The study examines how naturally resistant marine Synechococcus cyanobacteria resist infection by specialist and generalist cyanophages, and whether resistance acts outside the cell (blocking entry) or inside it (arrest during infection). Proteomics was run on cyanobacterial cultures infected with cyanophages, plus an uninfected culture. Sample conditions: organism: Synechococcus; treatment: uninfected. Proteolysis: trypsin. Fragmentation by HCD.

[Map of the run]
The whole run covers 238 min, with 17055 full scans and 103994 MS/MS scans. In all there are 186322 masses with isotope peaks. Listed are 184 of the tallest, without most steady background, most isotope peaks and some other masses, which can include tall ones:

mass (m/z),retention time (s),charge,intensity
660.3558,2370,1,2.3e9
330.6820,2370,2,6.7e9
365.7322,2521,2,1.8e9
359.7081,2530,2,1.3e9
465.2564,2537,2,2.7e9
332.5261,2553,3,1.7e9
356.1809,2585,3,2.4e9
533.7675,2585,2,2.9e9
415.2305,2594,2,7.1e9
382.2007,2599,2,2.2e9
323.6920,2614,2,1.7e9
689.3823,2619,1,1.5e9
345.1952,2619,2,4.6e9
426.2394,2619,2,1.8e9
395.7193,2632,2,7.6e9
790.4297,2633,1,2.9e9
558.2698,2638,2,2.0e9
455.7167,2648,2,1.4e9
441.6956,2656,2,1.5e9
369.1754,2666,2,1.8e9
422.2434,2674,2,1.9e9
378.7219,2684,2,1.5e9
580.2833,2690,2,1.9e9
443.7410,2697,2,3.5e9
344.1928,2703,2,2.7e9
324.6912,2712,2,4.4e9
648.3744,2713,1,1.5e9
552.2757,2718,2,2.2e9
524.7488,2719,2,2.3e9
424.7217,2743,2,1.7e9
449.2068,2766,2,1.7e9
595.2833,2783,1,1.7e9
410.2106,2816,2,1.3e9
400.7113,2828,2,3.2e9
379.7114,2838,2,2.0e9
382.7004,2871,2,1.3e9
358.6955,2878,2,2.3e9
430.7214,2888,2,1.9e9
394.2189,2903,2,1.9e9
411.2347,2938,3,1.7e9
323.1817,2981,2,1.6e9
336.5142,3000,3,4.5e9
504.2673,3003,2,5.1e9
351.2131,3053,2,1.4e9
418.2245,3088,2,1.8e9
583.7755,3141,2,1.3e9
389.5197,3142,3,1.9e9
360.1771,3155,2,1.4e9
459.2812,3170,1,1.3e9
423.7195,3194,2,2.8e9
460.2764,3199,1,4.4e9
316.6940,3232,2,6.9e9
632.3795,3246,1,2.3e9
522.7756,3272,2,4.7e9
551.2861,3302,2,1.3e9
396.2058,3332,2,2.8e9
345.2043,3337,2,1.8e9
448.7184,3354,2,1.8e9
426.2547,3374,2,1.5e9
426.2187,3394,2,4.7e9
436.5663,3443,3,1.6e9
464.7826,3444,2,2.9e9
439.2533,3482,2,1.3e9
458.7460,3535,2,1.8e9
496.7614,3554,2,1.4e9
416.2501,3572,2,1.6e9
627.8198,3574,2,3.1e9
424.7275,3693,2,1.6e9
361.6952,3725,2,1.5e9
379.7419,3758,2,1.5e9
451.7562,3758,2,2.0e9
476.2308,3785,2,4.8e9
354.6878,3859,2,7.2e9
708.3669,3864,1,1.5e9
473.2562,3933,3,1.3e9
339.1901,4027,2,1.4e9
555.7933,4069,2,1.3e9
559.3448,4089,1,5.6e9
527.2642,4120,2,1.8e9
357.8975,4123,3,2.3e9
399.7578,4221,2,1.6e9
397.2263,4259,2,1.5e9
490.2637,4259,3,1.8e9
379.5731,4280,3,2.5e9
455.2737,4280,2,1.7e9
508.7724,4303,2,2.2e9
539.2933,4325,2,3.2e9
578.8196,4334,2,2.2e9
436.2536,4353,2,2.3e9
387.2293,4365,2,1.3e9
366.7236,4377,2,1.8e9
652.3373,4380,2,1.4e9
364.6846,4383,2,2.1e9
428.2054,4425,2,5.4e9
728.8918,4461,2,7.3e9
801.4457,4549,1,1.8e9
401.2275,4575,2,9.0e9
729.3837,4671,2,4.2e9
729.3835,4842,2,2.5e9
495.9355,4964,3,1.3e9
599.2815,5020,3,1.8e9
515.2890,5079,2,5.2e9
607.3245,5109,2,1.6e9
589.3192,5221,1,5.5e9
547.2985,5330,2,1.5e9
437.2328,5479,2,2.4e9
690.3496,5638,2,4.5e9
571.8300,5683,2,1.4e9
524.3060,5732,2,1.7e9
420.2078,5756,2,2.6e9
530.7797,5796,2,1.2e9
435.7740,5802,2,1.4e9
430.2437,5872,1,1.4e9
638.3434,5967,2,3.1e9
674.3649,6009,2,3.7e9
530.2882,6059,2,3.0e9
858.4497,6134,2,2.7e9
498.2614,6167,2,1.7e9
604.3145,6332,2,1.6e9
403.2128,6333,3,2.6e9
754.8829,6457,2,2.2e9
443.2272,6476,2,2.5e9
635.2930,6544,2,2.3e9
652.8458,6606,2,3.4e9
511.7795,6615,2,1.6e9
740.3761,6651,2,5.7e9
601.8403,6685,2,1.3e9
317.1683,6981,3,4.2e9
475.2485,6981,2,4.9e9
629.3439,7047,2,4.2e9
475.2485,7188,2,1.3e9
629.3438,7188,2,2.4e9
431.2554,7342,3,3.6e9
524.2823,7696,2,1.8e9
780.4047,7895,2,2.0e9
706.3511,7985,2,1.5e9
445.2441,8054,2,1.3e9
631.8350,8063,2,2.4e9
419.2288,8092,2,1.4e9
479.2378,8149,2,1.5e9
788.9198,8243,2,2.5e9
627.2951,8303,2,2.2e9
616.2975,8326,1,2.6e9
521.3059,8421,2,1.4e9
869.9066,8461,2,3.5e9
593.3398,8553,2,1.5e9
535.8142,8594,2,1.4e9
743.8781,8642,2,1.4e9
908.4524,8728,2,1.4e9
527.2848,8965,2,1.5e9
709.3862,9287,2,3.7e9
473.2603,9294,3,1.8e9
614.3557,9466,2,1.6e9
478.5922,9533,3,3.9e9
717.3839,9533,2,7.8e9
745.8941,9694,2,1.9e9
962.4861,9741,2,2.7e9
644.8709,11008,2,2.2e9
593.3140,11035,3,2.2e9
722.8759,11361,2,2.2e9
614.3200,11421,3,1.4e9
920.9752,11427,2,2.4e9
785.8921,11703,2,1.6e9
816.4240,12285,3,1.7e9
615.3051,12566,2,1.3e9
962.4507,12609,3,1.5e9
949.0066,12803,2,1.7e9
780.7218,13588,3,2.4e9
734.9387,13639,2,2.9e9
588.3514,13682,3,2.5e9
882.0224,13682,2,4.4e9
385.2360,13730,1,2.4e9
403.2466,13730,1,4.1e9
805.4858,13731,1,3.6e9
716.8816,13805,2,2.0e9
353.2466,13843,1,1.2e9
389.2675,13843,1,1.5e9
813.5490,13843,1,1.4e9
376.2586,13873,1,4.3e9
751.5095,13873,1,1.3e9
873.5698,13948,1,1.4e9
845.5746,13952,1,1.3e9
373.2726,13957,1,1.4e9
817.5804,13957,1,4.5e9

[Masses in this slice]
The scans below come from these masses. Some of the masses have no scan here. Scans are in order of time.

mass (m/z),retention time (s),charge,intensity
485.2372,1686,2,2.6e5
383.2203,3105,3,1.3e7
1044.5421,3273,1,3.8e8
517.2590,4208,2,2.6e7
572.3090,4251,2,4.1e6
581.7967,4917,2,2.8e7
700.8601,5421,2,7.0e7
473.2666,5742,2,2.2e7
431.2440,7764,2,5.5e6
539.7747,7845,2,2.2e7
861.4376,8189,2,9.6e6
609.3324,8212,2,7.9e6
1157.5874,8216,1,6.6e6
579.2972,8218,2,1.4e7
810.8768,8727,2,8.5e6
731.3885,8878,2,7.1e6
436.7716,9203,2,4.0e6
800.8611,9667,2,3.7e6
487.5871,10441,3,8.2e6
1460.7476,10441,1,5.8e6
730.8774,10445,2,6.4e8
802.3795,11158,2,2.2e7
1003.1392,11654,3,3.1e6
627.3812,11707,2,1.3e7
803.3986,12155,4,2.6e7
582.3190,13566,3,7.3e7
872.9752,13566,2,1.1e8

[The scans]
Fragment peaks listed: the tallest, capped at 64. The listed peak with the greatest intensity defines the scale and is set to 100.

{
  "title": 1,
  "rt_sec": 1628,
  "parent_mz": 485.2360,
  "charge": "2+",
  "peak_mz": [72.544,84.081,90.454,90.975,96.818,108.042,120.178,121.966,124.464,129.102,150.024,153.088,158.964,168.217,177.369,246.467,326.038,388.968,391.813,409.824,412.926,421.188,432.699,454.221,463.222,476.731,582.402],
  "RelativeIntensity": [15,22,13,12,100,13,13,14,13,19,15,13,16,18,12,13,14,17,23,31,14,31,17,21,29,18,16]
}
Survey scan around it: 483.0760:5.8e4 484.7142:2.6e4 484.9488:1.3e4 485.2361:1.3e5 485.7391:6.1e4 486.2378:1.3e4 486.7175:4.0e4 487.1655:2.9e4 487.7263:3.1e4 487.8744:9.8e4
Fragment matches: none made
Candidates, best first: no reliable match

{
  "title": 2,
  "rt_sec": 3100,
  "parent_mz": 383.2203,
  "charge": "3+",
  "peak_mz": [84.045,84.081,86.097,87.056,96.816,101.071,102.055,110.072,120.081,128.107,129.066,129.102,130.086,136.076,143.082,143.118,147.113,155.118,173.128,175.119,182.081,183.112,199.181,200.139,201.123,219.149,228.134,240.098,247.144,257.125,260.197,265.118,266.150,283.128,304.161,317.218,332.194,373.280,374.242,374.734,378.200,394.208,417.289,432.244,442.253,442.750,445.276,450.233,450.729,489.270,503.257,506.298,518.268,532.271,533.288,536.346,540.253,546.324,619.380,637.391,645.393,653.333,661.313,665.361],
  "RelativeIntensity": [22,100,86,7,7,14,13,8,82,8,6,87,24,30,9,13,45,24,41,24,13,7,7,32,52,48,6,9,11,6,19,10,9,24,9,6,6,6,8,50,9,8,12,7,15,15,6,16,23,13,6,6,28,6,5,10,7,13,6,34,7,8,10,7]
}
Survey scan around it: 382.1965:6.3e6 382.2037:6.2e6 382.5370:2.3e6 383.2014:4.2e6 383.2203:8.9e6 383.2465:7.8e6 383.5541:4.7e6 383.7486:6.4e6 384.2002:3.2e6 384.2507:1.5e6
Fragment matches:
84.045,imm E-H2O
84.081,imm K-NH3
101.071,imm Q
102.055,imm E
120.081,imm F
129.102,y(1)-H2O
130.086,y(1)-NH3
147.113,y(1)
219.149,a(2)
247.144,b(2)
442.253,y(8)-H2O^2
442.750,y(8)-NH3^2
503.257,b(4)
546.324,y(5)
645.393,y(6)
Candidates, best first:
* FVQQVEAAKK [0.99]

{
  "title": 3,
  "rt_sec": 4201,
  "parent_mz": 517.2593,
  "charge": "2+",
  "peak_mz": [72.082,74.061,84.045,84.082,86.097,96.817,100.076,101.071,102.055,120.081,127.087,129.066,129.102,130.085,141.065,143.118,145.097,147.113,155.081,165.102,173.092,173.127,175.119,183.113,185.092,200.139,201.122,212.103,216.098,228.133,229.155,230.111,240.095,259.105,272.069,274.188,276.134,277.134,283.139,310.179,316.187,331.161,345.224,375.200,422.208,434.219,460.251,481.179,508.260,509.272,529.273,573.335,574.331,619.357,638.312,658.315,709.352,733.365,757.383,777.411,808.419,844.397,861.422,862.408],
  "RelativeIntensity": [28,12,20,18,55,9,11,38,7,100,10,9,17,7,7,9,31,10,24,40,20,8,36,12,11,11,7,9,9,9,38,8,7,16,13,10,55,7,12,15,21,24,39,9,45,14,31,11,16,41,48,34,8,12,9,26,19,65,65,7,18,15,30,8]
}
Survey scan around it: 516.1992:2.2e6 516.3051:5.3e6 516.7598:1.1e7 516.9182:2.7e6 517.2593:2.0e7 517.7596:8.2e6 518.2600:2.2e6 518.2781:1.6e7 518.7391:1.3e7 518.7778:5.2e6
Fragment matches:
74.061,imm T
84.045,imm Q-NH3
86.097,imm L/I
101.071,imm Q
145.097,a(2)
155.081,b(2)-H2O
173.092,b(2)
175.119,y(1)
283.139,b(3)-H2O
345.224,y(3)
422.208,y(7)-H2O^2
460.251,y(4)
573.335,y(5)
733.365,y(6)
844.397,y(7)-NH3
861.422,y(7)
Candidates, best first:
* ATQC[Carbamidomethyl]LDGIR [0.99]

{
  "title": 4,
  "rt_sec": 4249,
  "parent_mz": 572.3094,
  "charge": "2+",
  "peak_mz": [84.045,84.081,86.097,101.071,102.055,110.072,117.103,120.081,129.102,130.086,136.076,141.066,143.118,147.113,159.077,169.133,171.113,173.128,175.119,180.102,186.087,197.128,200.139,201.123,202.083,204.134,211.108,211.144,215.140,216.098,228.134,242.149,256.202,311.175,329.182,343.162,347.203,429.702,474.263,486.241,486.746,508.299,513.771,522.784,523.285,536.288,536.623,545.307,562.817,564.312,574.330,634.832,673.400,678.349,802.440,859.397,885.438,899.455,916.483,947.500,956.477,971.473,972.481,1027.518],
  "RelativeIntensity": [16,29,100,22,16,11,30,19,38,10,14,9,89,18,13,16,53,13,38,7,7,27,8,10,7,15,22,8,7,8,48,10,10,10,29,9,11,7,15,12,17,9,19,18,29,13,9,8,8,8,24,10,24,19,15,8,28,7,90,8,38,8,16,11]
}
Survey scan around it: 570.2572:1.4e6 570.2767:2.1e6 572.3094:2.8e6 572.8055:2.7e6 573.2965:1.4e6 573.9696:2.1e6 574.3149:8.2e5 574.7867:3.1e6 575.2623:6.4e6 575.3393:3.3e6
Fragment matches:
84.045,imm E-H2O
86.097,imm L/I
101.071,imm Q
102.055,imm E
175.119,y(1)
200.139,a(2)
211.108,b(2)-NH3
228.134,b(2)
343.162,int. NEV
347.203,y(3)
513.771,y(9)-H2O^2
574.330,y(5)
673.400,y(6)
802.440,y(7)
899.455,y(8)-NH3
916.483,y(8)
1027.518,y(9)-NH3
Candidates, best first:
* VQNEVNLATR [0.99]

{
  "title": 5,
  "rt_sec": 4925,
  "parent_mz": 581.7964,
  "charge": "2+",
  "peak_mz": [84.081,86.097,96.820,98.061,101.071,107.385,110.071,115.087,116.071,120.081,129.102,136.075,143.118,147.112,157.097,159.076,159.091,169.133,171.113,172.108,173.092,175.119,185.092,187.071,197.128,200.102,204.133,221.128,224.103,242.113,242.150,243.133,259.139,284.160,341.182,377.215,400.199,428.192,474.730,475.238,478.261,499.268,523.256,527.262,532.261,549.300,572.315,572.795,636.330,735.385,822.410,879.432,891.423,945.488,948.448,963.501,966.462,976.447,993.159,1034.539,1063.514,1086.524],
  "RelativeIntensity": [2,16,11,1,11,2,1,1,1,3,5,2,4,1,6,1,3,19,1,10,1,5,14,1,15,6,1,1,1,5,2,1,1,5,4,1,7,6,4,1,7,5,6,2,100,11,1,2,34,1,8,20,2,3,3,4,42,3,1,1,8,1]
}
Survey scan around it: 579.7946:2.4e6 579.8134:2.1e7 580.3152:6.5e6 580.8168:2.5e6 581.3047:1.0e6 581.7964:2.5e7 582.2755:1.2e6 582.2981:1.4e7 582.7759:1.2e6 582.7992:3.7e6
Fragment matches:
157.097,int. PS-CO
159.076,int. SA
159.091,imm W
169.133,a(2)
173.092,int. AT
175.119,y(1)
185.092,int. PS
197.128,b(2)
224.103,int. PSG-H2O
242.113,int. PSG
259.139,y(2)-NH3
284.160,b(3)
341.182,b(4)
377.215,y(3)
428.192,int. PSGW
474.730,y(9)-H2O^2
478.261,y(4)
499.268,a(5)
523.256,y(10)-H2O^2
527.262,b(5)
532.261,y(10)^2
549.300,y(5)
572.795,prec-H2O^2
636.330,y(6)
822.410,y(7)
879.432,y(8)
948.448,y(9)-H2O
966.462,y(9)
1063.514,y(10)
Candidates, best first:
* VPSGWSATTTR [0.99]

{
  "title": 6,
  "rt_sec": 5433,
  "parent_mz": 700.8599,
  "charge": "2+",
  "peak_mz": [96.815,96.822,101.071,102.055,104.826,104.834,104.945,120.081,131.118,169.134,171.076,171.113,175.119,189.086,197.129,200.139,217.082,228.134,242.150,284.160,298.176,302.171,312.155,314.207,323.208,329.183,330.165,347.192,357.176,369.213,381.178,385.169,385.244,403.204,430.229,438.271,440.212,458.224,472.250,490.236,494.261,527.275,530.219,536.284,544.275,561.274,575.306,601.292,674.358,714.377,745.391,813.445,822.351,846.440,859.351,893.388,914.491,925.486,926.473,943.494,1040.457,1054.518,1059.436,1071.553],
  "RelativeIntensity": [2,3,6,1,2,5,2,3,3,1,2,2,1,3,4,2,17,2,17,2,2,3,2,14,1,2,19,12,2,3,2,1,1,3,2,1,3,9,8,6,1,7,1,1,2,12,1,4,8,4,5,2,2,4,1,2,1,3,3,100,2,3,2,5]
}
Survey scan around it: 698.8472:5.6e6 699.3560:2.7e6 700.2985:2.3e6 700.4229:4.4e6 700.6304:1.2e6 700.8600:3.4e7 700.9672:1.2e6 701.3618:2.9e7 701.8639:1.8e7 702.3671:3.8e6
Fragment matches:
101.071,imm Q
175.119,y(1)
189.086,a(2)
217.082,b(2)
242.150,int. LQ
302.171,a(3)
312.155,b(3)-H2O
329.183,int. IASG
330.165,b(3)
357.176,int. DLQ
403.204,y(4)
430.229,a(4)
440.212,b(4)-H2O
458.224,b(4)
472.250,y(10)^2
490.236,y(5)
527.275,y(11)-H2O^2
536.284,y(11)^2
561.274,y(6)
674.358,y(7)
745.391,y(8)
846.440,y(9)
925.486,y(10)-H2O
926.473,y(10)-NH3
943.494,y(10)
1054.518,y(11)-NH3
1071.553,y(11)
Candidates, best first:
* TDLQPTAIASGGNR [0.99]

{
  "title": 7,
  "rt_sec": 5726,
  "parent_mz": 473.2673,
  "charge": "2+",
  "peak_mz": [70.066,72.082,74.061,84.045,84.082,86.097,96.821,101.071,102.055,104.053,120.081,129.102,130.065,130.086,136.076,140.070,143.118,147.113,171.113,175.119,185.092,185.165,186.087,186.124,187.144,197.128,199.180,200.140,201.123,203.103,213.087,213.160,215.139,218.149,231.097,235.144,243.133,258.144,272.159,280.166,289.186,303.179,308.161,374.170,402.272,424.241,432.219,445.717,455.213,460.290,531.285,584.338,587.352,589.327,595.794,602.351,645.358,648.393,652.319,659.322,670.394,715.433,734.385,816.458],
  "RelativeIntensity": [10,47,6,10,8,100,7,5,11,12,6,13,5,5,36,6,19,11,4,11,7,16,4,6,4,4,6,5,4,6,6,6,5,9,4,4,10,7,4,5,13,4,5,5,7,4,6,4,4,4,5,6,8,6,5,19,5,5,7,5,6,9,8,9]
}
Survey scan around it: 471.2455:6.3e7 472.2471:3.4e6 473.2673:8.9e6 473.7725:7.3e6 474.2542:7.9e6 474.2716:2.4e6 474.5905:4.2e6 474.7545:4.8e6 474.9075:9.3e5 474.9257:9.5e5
Fragment matches:
74.061,imm T
84.045,imm E-H2O
84.082,imm K-NH3
86.097,imm L/I
102.055,a(1)
129.102,y(1)-H2O
130.086,y(1)-NH3
147.113,y(1)
200.140,y(2)-H2O
201.123,y(2)-NH3
203.103,a(2)
213.087,b(2)-H2O
218.149,y(2)
231.097,b(2)
272.159,y(3)-NH3
289.186,y(3)
402.272,y(4)
455.213,b(4)-H2O
584.338,y(6)-H2O
602.351,y(6)
715.433,y(7)
Candidates, best first:
* ETLEALAAK [0.95]

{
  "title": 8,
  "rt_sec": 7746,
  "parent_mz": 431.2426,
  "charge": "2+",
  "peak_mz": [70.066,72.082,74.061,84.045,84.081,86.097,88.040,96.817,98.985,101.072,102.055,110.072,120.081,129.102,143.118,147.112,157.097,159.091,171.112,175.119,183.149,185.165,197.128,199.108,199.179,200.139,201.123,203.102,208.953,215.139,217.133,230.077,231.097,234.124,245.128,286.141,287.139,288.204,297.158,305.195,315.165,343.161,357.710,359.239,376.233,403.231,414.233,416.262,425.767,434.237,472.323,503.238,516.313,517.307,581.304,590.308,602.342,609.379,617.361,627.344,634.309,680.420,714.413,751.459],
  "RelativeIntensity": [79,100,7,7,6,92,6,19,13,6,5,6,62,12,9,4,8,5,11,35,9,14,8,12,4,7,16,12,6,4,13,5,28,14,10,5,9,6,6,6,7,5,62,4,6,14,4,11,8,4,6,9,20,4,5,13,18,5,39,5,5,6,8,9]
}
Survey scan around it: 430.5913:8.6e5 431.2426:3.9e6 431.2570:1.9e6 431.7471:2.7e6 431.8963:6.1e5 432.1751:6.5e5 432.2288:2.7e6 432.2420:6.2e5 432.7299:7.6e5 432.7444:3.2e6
Fragment matches:
70.066,imm P
74.061,imm T
86.097,imm L/I
88.040,imm D
120.081,imm F
171.112,int. PT-CO
175.119,y(1)
197.128,int. TI-H2O
199.108,int. PT
215.139,int. TI
217.133,a(2)
245.128,b(2)
357.710,y(6)^2
403.231,y(3)
516.313,y(4)
617.361,y(5)
714.413,y(6)
Candidates, best first:
* FPTILDR [0.90]

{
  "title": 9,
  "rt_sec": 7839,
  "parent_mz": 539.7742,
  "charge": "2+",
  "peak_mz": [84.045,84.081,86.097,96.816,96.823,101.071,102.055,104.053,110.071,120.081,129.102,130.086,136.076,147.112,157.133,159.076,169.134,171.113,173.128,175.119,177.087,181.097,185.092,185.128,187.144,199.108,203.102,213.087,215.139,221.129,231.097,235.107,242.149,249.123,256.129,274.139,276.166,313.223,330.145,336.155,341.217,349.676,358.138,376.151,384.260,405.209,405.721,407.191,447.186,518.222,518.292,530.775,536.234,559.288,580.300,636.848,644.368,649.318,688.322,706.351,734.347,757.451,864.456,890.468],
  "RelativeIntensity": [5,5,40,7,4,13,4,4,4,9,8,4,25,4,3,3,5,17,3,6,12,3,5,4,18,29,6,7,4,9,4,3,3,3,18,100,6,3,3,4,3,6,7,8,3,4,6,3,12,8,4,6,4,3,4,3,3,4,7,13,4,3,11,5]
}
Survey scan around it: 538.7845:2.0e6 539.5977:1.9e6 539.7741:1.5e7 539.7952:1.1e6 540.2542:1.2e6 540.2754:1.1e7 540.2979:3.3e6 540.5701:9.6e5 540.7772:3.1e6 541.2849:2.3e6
Fragment matches:
84.045,imm E-H2O
86.097,imm L/I
102.055,a(1)
136.076,imm Y
157.133,int. AL-CO
159.076,y(2)-H2O
171.113,int. LG
177.087,y(2)
181.097,int. PT-H2O
185.128,int. AL
199.108,int. PT
203.102,a(2)
213.087,b(2)-H2O
231.097,b(2)
235.107,int. YA
242.149,int. ALG
256.129,y(3)-H2O
274.139,y(3)
336.155,int. TYA
341.217,int. ALGV
376.151,b(3)-H2O
407.191,int. TYAA
447.186,b(4)-H2O
518.222,b(5)-H2O
536.234,b(5)
649.318,b(6)
Candidates, best first:
* ETYAALGVPTG [0.99]

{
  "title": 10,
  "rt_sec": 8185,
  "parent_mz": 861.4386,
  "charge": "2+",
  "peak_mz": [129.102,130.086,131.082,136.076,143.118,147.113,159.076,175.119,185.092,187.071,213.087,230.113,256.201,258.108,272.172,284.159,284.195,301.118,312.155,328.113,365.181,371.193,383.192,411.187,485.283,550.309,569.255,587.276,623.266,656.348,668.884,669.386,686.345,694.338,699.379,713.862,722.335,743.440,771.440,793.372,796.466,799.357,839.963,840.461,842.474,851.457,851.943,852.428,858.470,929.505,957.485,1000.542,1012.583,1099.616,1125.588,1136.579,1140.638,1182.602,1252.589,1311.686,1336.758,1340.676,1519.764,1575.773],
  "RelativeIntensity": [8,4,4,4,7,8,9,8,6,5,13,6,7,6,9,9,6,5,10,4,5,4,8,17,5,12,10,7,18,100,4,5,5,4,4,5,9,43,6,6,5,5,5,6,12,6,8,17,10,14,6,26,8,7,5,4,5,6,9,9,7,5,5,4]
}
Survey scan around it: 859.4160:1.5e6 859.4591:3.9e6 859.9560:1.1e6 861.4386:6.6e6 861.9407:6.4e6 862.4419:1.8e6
Fragment matches:
129.102,y(1)-H2O
130.086,y(1)-NH3
147.113,y(1)
159.076,int. AD-CO
185.092,int. DP-CO
187.071,int. AD
213.087,int. DP
258.108,int. AAD
312.155,int. PDV
328.113,int. DPD
383.192,a(4)
411.187,b(4)
550.309,y(10)^2
569.255,int. PDVAAD
623.266,b(6)
656.348,y(12)^2
694.338,a(7)
713.862,y(13)^2
722.335,b(7)
743.440,y(6)
793.372,b(8)
840.461,y(7)-H2O
852.428,prec-H2O^2
858.470,y(7)
929.505,y(8)
1000.542,y(9)
1099.616,y(10)
1311.686,y(12)
1575.773,b(15)
Candidates, best first:
* [Gln->pyro-Glu]-QLADPDVAADPTRLEK [0.99]

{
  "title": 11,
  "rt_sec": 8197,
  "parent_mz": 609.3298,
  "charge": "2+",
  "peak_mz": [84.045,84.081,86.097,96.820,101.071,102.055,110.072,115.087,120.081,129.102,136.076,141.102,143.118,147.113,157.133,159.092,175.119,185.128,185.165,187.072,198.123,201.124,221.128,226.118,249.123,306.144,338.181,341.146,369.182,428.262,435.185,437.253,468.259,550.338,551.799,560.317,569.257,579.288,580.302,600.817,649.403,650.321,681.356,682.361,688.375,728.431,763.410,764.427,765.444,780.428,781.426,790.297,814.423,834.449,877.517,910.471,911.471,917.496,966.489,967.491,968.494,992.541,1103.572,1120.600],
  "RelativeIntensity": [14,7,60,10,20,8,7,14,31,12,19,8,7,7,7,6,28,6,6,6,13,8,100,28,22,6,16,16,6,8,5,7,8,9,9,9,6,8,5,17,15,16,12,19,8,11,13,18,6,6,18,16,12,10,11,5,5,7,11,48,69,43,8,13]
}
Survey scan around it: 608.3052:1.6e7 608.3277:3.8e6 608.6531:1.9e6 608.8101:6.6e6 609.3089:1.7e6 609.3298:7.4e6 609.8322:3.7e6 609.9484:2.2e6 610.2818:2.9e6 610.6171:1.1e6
Fragment matches:
84.045,imm Q-NH3
86.097,imm L/I
101.071,imm Q
136.076,imm Y
175.119,y(1)
198.123,a(2)
226.118,b(2)
338.181,y(2)
341.146,b(3)
437.253,y(3)
550.338,y(4)
551.799,y(9)-H2O^2
569.257,b(5)
600.817,prec-NH3^2
649.403,y(5)
650.321,b(6)-H2O
764.427,y(6)
877.517,y(7)
992.541,y(8)
1103.572,y(9)-NH3
1120.600,y(9)
Candidates, best first:
* PQDLDVIVYR [0.99]

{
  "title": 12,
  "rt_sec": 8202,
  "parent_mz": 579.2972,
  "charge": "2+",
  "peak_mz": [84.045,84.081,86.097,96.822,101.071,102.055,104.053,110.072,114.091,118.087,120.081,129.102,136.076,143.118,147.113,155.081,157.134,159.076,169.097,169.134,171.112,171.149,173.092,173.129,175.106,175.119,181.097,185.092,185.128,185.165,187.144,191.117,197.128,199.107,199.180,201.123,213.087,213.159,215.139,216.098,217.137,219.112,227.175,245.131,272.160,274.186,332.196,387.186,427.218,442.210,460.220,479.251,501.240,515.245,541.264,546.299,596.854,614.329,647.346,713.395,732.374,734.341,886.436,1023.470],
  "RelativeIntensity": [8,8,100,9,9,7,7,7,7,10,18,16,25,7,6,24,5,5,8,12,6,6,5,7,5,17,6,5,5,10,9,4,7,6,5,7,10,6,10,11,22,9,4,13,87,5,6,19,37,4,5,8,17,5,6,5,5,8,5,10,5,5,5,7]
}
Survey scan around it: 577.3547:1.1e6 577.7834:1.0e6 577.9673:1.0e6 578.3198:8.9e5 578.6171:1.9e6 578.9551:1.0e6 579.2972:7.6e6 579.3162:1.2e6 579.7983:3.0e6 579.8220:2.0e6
Fragment matches:
86.097,imm L/I
104.053,imm M
118.087,y(1)
175.106,y(2)
217.137,a(2)
245.131,b(2)
272.160,y(3)
387.186,y(4)
427.218,int. PTLD
442.210,b(4)-H2O
460.220,b(4)
886.436,b(8)
1023.470,b(10)-NH3
Candidates, best first:
* MITNPTLDPGV [0.99]

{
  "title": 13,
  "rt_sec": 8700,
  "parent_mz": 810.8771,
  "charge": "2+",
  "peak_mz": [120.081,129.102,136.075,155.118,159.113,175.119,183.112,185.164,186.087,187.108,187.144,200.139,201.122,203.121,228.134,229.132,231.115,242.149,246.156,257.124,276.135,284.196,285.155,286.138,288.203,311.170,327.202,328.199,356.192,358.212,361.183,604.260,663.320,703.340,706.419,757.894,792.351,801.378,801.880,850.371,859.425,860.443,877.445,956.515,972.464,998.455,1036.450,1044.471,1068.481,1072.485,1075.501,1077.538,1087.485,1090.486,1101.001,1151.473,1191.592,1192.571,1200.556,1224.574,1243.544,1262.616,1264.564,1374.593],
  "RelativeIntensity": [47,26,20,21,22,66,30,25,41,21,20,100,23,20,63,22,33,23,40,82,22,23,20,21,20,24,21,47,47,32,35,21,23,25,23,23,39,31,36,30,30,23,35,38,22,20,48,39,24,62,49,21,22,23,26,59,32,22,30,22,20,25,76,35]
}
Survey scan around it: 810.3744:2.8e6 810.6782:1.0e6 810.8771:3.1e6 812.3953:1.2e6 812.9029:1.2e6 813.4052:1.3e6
Fragment matches:
175.119,y(1)
186.087,b(3)
242.149,int. AAV
257.124,b(4)
284.196,int. AVL
328.199,a(5)
356.192,b(5)
361.183,y(3)
703.340,y(6)
801.378,prec-H2O^2
801.880,prec-H2O^2 M+1
850.371,y(7)
1036.450,y(8)
1087.485,y(9)-CH4SO
1151.473,y(9)
1200.556,y(10)-CH4SO
1264.564,y(10)
Candidates, best first:
* GGAAVLDWM[Oxidation]VQDGER picked at isotope +1 [0.99]

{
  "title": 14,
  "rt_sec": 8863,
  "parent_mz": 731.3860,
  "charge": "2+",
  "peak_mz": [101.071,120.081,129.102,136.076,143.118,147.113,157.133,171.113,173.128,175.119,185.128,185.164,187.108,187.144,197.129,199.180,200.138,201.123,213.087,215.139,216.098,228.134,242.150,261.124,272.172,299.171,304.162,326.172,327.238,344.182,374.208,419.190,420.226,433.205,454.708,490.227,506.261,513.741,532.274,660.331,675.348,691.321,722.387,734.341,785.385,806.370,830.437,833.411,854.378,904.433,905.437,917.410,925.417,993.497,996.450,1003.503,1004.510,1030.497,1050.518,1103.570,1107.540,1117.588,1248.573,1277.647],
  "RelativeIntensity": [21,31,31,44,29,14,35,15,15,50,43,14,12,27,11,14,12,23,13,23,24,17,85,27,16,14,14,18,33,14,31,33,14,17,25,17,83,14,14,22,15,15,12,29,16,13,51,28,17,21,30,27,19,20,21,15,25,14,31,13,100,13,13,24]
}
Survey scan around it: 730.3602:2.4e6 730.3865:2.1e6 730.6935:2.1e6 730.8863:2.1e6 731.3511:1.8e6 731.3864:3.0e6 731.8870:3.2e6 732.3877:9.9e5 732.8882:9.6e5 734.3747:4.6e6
Fragment matches:
101.071,imm Q
136.076,imm Y
157.133,a(2)
175.119,y(1)
185.128,b(2)
228.134,int. GLG
242.150,b(3)
299.171,int. GLQ
304.162,y(2)
433.205,y(3)
532.274,y(4)
660.331,y(5)
722.387,prec-H2O^2
830.437,y(7)
993.497,y(8)
1050.518,y(9)
1107.540,y(10)
1277.647,y(12)
Candidates, best first:
* IAGLGGYGLQVEER [0.99]

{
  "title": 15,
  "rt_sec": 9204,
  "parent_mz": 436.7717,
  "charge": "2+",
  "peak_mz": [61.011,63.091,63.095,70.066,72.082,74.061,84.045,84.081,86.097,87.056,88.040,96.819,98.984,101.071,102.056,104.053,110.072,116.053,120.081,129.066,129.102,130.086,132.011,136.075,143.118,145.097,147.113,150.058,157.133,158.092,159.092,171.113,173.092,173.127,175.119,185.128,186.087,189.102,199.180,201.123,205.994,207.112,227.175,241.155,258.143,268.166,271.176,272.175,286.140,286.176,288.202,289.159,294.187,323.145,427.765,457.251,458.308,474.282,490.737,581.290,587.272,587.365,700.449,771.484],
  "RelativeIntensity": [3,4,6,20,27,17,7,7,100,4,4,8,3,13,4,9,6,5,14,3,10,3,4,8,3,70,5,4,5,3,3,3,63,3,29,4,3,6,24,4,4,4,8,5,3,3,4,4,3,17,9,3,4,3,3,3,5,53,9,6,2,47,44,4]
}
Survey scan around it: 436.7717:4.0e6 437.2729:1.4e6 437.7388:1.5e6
Fragment matches:
74.061,a(1)
86.097,imm L/I
145.097,a(2)
157.133,int. AL-CO
158.092,y(1)-NH3
159.092,imm W
173.092,b(2)
175.119,y(1)
185.128,int. AL
199.180,int. LI-CO
227.175,int. LI
268.166,b(3)-H2O
271.176,y(2)-NH3
286.176,b(3)
288.202,y(2)
294.187,y(4)^2
427.765,prec-H2O^2
457.251,y(3)-NH3
474.282,y(3)
587.365,y(4)
700.449,y(5)
771.484,y(6)
Candidates, best first:
* TALIWIR [0.99]

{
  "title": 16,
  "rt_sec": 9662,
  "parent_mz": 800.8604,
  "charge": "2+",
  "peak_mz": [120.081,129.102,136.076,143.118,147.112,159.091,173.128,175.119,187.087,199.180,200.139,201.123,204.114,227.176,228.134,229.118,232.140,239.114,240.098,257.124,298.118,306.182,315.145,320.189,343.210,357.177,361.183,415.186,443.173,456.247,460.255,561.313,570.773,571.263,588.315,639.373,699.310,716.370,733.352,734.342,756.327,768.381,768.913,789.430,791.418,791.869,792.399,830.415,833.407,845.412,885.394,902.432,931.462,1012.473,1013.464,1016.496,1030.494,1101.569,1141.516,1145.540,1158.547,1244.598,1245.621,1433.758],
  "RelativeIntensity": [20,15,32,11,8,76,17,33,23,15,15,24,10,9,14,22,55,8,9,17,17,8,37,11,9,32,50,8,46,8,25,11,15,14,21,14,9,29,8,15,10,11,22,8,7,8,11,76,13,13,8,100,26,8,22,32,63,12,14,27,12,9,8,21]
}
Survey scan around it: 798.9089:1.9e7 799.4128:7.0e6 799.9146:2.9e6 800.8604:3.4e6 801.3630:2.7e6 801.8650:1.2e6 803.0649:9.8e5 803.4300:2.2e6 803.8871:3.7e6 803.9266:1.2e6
Fragment matches: none made
Candidates, best first: unidentified

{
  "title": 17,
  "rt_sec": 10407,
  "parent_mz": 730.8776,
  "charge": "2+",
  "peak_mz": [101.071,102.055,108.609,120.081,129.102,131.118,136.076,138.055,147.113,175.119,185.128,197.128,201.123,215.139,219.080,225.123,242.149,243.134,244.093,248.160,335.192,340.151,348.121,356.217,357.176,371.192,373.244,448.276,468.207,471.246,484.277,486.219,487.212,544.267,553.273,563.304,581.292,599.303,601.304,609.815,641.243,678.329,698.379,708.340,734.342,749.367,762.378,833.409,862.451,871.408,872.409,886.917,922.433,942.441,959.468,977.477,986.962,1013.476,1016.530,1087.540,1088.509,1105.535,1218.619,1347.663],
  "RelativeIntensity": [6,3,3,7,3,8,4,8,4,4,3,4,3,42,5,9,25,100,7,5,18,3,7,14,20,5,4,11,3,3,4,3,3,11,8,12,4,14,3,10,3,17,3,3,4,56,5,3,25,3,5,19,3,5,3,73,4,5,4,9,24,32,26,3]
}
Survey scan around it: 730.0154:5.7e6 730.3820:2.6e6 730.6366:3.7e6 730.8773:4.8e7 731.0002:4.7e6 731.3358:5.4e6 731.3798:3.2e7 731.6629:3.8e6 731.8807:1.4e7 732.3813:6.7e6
Fragment matches:
101.071,imm Q
102.055,imm E
129.102,y(1)-H2O
147.113,y(1)
185.128,int. IA
201.123,int. IS
215.139,a(2)
225.123,b(2)-H2O
242.149,int. IQ
243.134,b(2)
244.093,int. QD
248.160,y(2)
335.192,y(3)
356.217,b(3)
357.176,int. IQD
371.192,int. EIQ
448.276,y(4)
484.277,b(4)
486.219,int. EIQD
544.267,y(10)-H2O^2
553.273,y(10)^2
563.304,y(5)
581.292,b(5)-H2O
599.303,b(5)
601.304,y(11)-NH3^2
609.815,y(11)^2
678.329,y(6)
749.367,y(7)
862.451,y(8)
959.468,y(9)-H2O
977.477,y(9)
1013.476,b(9)
1088.509,y(10)-NH3
1105.535,y(10)
1218.619,y(11)
1347.663,y(12)
Candidates, best first:
* LEIQDIADDISTK [0.99]

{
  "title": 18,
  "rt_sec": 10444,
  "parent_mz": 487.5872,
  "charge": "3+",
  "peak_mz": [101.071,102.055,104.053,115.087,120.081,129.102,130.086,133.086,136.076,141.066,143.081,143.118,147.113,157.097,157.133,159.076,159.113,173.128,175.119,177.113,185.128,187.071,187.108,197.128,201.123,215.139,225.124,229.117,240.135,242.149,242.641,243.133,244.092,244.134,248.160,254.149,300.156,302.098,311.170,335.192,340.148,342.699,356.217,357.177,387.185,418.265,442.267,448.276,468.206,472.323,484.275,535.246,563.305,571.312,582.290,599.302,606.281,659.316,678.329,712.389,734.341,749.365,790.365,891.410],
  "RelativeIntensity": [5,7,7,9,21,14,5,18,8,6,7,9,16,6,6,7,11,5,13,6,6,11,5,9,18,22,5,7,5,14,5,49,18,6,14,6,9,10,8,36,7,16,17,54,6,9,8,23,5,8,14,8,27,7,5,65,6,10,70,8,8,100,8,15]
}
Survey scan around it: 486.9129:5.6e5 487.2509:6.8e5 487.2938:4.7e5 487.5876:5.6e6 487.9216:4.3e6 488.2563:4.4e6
The same neutral mass as scan 17, at another charge. Shared peaks include scan 17's b(5), y(1), y(2), y(3), y(4), y(5), y(6) and y(7).
Fragment matches:
101.071,imm Q
102.055,imm E
129.102,y(1)-H2O
130.086,y(1)-NH3
147.113,y(1)
157.133,int. IA-CO
159.076,int. AD-CO
173.128,int. IS-CO
185.128,int. IA
187.071,int. AD
201.123,int. IS
215.139,a(2)
225.124,b(2)-H2O
229.117,int. DI
242.149,int. IQ
243.133,b(2)
244.092,int. QD
248.160,y(2)
300.156,int. DIA
302.098,int. ADD
335.192,y(3)
356.217,b(3)
357.177,int. IQD
448.276,y(4)
484.275,b(4)
563.305,y(5)
599.302,b(5)
678.329,y(6)
712.389,b(6)
749.365,y(7)
Candidates, best first:
* LEIQDIADDISTK [0.99]

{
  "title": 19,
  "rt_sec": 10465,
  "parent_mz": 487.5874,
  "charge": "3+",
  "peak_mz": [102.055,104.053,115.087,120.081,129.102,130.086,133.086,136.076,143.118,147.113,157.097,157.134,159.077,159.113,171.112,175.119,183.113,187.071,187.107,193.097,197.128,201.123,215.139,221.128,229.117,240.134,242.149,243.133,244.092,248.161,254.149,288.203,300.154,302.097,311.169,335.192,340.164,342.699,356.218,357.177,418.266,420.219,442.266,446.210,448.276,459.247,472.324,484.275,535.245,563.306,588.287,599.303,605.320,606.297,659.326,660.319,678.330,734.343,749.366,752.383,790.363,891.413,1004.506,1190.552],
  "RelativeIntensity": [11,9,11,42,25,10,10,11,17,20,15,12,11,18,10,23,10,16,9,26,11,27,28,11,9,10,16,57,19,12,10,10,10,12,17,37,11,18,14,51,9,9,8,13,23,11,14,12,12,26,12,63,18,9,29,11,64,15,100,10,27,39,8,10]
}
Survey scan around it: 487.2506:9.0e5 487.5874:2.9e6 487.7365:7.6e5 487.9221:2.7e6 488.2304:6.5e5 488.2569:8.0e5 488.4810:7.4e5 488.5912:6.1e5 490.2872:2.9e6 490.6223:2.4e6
The same neutral mass as scan 17, in a different charge state. Shared peaks include scan 17's b(5), y(1), y(2), y(3), y(4), y(5), y(6) and y(7).
Fragment matches:
102.055,imm E
129.102,y(1)-H2O
130.086,y(1)-NH3
147.113,y(1)
215.139,a(2)
243.133,b(2)
248.161,y(2)
300.154,int. DIA
302.097,int. ADD
335.192,y(3)
356.218,b(3)
357.177,int. IQD
448.276,y(4)
484.275,b(4)
563.306,y(5)
599.303,b(5)
660.319,y(6)-H2O
678.330,y(6)
749.366,y(7)
Candidates, best first:
* LEIQDIADDISTK [0.99]

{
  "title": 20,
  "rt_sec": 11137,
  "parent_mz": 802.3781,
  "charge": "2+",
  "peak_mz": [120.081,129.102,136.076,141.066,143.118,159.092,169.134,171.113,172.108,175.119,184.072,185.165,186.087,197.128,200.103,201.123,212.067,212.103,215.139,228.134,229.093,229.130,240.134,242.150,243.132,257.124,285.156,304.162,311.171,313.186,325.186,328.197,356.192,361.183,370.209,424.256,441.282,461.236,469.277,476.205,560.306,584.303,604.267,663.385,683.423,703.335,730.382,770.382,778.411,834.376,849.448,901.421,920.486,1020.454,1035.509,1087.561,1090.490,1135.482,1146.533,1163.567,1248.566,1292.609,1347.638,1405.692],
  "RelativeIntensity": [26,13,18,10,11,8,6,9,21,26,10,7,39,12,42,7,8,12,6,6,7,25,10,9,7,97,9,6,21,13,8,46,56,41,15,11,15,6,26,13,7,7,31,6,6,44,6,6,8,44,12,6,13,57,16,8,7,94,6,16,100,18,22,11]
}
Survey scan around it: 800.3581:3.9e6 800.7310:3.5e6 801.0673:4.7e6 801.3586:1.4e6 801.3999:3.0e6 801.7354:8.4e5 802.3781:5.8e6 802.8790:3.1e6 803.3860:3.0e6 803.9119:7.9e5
Fragment matches:
143.118,int. AV-CO
159.092,imm W
171.113,int. AV
175.119,y(1)
186.087,b(3)
200.103,int. GAA
228.134,int. VQ
229.130,a(4)
242.150,int. AAV
257.124,b(4)
304.162,y(2)
328.197,a(5)
356.192,b(5)
361.183,y(3)
441.282,a(6)
469.277,b(6)
476.205,y(4)
584.303,b(7)
604.267,y(5)
703.335,y(6)
770.382,b(8)
834.376,y(7)
901.421,b(9)
1020.454,y(8)
1135.482,y(9)
1248.566,y(10)
1347.638,y(11)
Candidates, best first:
* GGAAVLDWMVQDGER [0.99]

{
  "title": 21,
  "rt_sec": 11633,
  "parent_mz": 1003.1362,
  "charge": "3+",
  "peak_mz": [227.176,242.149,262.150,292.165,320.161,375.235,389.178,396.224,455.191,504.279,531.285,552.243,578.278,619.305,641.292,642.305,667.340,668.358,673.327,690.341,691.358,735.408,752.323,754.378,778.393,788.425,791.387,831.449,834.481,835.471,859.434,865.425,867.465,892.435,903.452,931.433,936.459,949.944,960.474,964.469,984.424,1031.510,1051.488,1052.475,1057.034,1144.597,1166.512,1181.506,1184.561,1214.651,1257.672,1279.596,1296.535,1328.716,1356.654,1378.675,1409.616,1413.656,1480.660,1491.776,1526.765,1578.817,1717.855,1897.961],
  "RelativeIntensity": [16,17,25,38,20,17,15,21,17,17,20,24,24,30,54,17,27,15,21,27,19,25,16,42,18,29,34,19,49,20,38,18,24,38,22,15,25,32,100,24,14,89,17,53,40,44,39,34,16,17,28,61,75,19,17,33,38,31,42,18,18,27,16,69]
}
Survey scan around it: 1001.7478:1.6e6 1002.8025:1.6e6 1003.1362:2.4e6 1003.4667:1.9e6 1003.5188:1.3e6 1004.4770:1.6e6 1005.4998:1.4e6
Fragment matches:
242.149,int. GIA
262.150,y(2)
375.235,y(3)
455.191,int. PDGAN
504.279,y(4)
552.243,int. PDGANP
619.305,y(5)
667.340,b(7)
690.341,y(6)
791.387,y(7)
892.435,y(8)
964.469,b(10)
1051.488,b(11)
1052.475,y(9)
1181.506,y(10)
1296.535,y(11)
1356.654,b(14)
1409.616,y(12)
1413.656,b(15)
1480.660,y(13)
1526.765,b(16)
Candidates, best first:
* VLPDGANPAESTGFGIALDEC[Carbamidomethyl]TTADELSR picked at isotope +1 [0.99]

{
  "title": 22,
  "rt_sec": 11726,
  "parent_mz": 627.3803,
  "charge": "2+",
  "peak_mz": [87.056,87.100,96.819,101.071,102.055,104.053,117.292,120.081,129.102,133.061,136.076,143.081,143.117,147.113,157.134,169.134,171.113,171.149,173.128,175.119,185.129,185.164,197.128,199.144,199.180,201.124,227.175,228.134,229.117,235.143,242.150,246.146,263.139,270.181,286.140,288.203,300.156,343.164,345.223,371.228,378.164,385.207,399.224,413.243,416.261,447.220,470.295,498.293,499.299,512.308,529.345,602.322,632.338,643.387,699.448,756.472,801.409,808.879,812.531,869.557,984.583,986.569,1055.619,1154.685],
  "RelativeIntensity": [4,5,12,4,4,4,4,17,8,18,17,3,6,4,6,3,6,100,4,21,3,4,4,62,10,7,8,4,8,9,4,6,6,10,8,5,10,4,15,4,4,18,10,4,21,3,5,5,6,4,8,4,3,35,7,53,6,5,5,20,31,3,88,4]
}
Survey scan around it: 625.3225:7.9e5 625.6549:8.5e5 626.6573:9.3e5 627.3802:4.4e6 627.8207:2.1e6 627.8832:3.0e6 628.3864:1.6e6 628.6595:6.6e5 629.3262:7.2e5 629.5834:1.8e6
Fragment matches:
87.056,imm N
143.117,int. VA-CO
157.134,int. IA-CO
171.113,int. VA
171.149,a(2)
175.119,y(1)
185.129,int. IA
199.144,b(2)
199.180,int. IL-CO
201.124,int. DI-CO
227.175,int. IL
228.134,int. LN
229.117,int. DI
242.150,int. IAG
270.181,b(3)
286.140,int. VAD
288.203,y(2)
300.156,int. ADI
345.223,y(3)
385.207,b(4)
399.224,int. VADI
416.261,y(4)
470.295,a(5)
498.293,b(5)
529.345,y(5)
643.387,y(6)
756.472,y(7)
869.557,y(8)
984.583,y(9)
1055.619,y(10)
1154.685,y(11)
Candidates, best first:
* VVADILNIAGIR [0.99]

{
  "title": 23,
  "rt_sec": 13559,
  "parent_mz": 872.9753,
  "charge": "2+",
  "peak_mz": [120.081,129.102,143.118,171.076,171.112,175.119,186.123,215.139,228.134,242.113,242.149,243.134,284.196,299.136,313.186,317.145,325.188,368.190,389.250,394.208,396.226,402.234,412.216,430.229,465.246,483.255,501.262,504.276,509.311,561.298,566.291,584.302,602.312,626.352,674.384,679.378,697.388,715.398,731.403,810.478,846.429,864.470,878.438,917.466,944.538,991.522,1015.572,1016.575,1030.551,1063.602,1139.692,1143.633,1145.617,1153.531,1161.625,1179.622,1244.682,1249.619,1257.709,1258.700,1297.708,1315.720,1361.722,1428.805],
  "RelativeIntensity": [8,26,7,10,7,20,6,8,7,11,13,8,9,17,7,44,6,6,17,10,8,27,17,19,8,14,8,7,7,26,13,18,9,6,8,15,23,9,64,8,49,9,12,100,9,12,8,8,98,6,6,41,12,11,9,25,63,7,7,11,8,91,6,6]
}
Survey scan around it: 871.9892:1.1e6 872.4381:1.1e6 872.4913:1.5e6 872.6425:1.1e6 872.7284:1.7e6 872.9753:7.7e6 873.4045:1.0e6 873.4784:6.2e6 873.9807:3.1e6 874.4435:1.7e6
Fragment matches:
143.118,int. GI-CO
171.076,b(2)-H2O
171.112,int. GI
175.119,y(1)
215.139,int. TL
228.134,int. GLG
242.113,b(3)-H2O
242.149,int. AGI
299.136,b(4)-H2O
313.186,int. AGIA
317.145,b(4)
389.250,y(3)
402.234,a(5)
412.216,b(5)-H2O
430.229,b(5)
483.255,b(6)-H2O
501.262,b(6)
504.276,y(4)
561.298,y(5)
584.302,b(7)-H2O
602.312,b(7)
674.384,y(6)
697.388,b(8)-H2O
715.398,b(8)
731.403,y(7)
810.478,b(9)-H2O
846.429,y(8)
917.466,y(9)
1030.551,y(10)
1143.633,y(11)
1244.682,y(12)
1297.708,y(13)-H2O
1315.720,y(13)
1428.805,y(14)
Candidates, best first:
* STAGIATLLADGLGDTIR [0.99]

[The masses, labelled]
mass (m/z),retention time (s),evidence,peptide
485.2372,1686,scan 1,unassigned
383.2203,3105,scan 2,FVQQVEAAKK
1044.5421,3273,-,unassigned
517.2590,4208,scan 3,ATQC[Carbamidomethyl]LDGIR
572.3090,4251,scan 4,VQNEVNLATR
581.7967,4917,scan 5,VPSGWSATTTR
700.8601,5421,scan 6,TDLQPTAIASGGNR
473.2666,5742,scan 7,ETLEALAAK
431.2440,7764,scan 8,FPTILDR
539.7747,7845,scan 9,ETYAALGVPTG
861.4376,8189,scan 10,[Gln->pyro-Glu]-QLADPDVAADPTRLEK
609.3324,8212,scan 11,PQDLDVIVYR
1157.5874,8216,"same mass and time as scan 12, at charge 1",MITNPTLDPGV
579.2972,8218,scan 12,MITNPTLDPGV
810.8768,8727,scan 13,GGAAVLDWM[Oxidation]VQDGER picked at isotope +1
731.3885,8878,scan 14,IAGLGGYGLQVEER
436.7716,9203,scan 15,TALIWIR
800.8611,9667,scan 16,unassigned
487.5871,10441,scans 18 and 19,LEIQDIADDISTK
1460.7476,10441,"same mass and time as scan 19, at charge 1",LEIQDIADDISTK
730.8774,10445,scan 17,LEIQDIADDISTK
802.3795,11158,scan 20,GGAAVLDWMVQDGER
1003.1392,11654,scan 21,VLPDGANPAESTGFGIALDEC[Carbamidomethyl]TTADELSR picked at isotope +1
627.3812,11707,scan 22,VVADILNIAGIR
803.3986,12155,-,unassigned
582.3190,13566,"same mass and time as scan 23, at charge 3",STAGIATLLADGLGDTIR
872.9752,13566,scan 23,STAGIATLLADGLGDTIR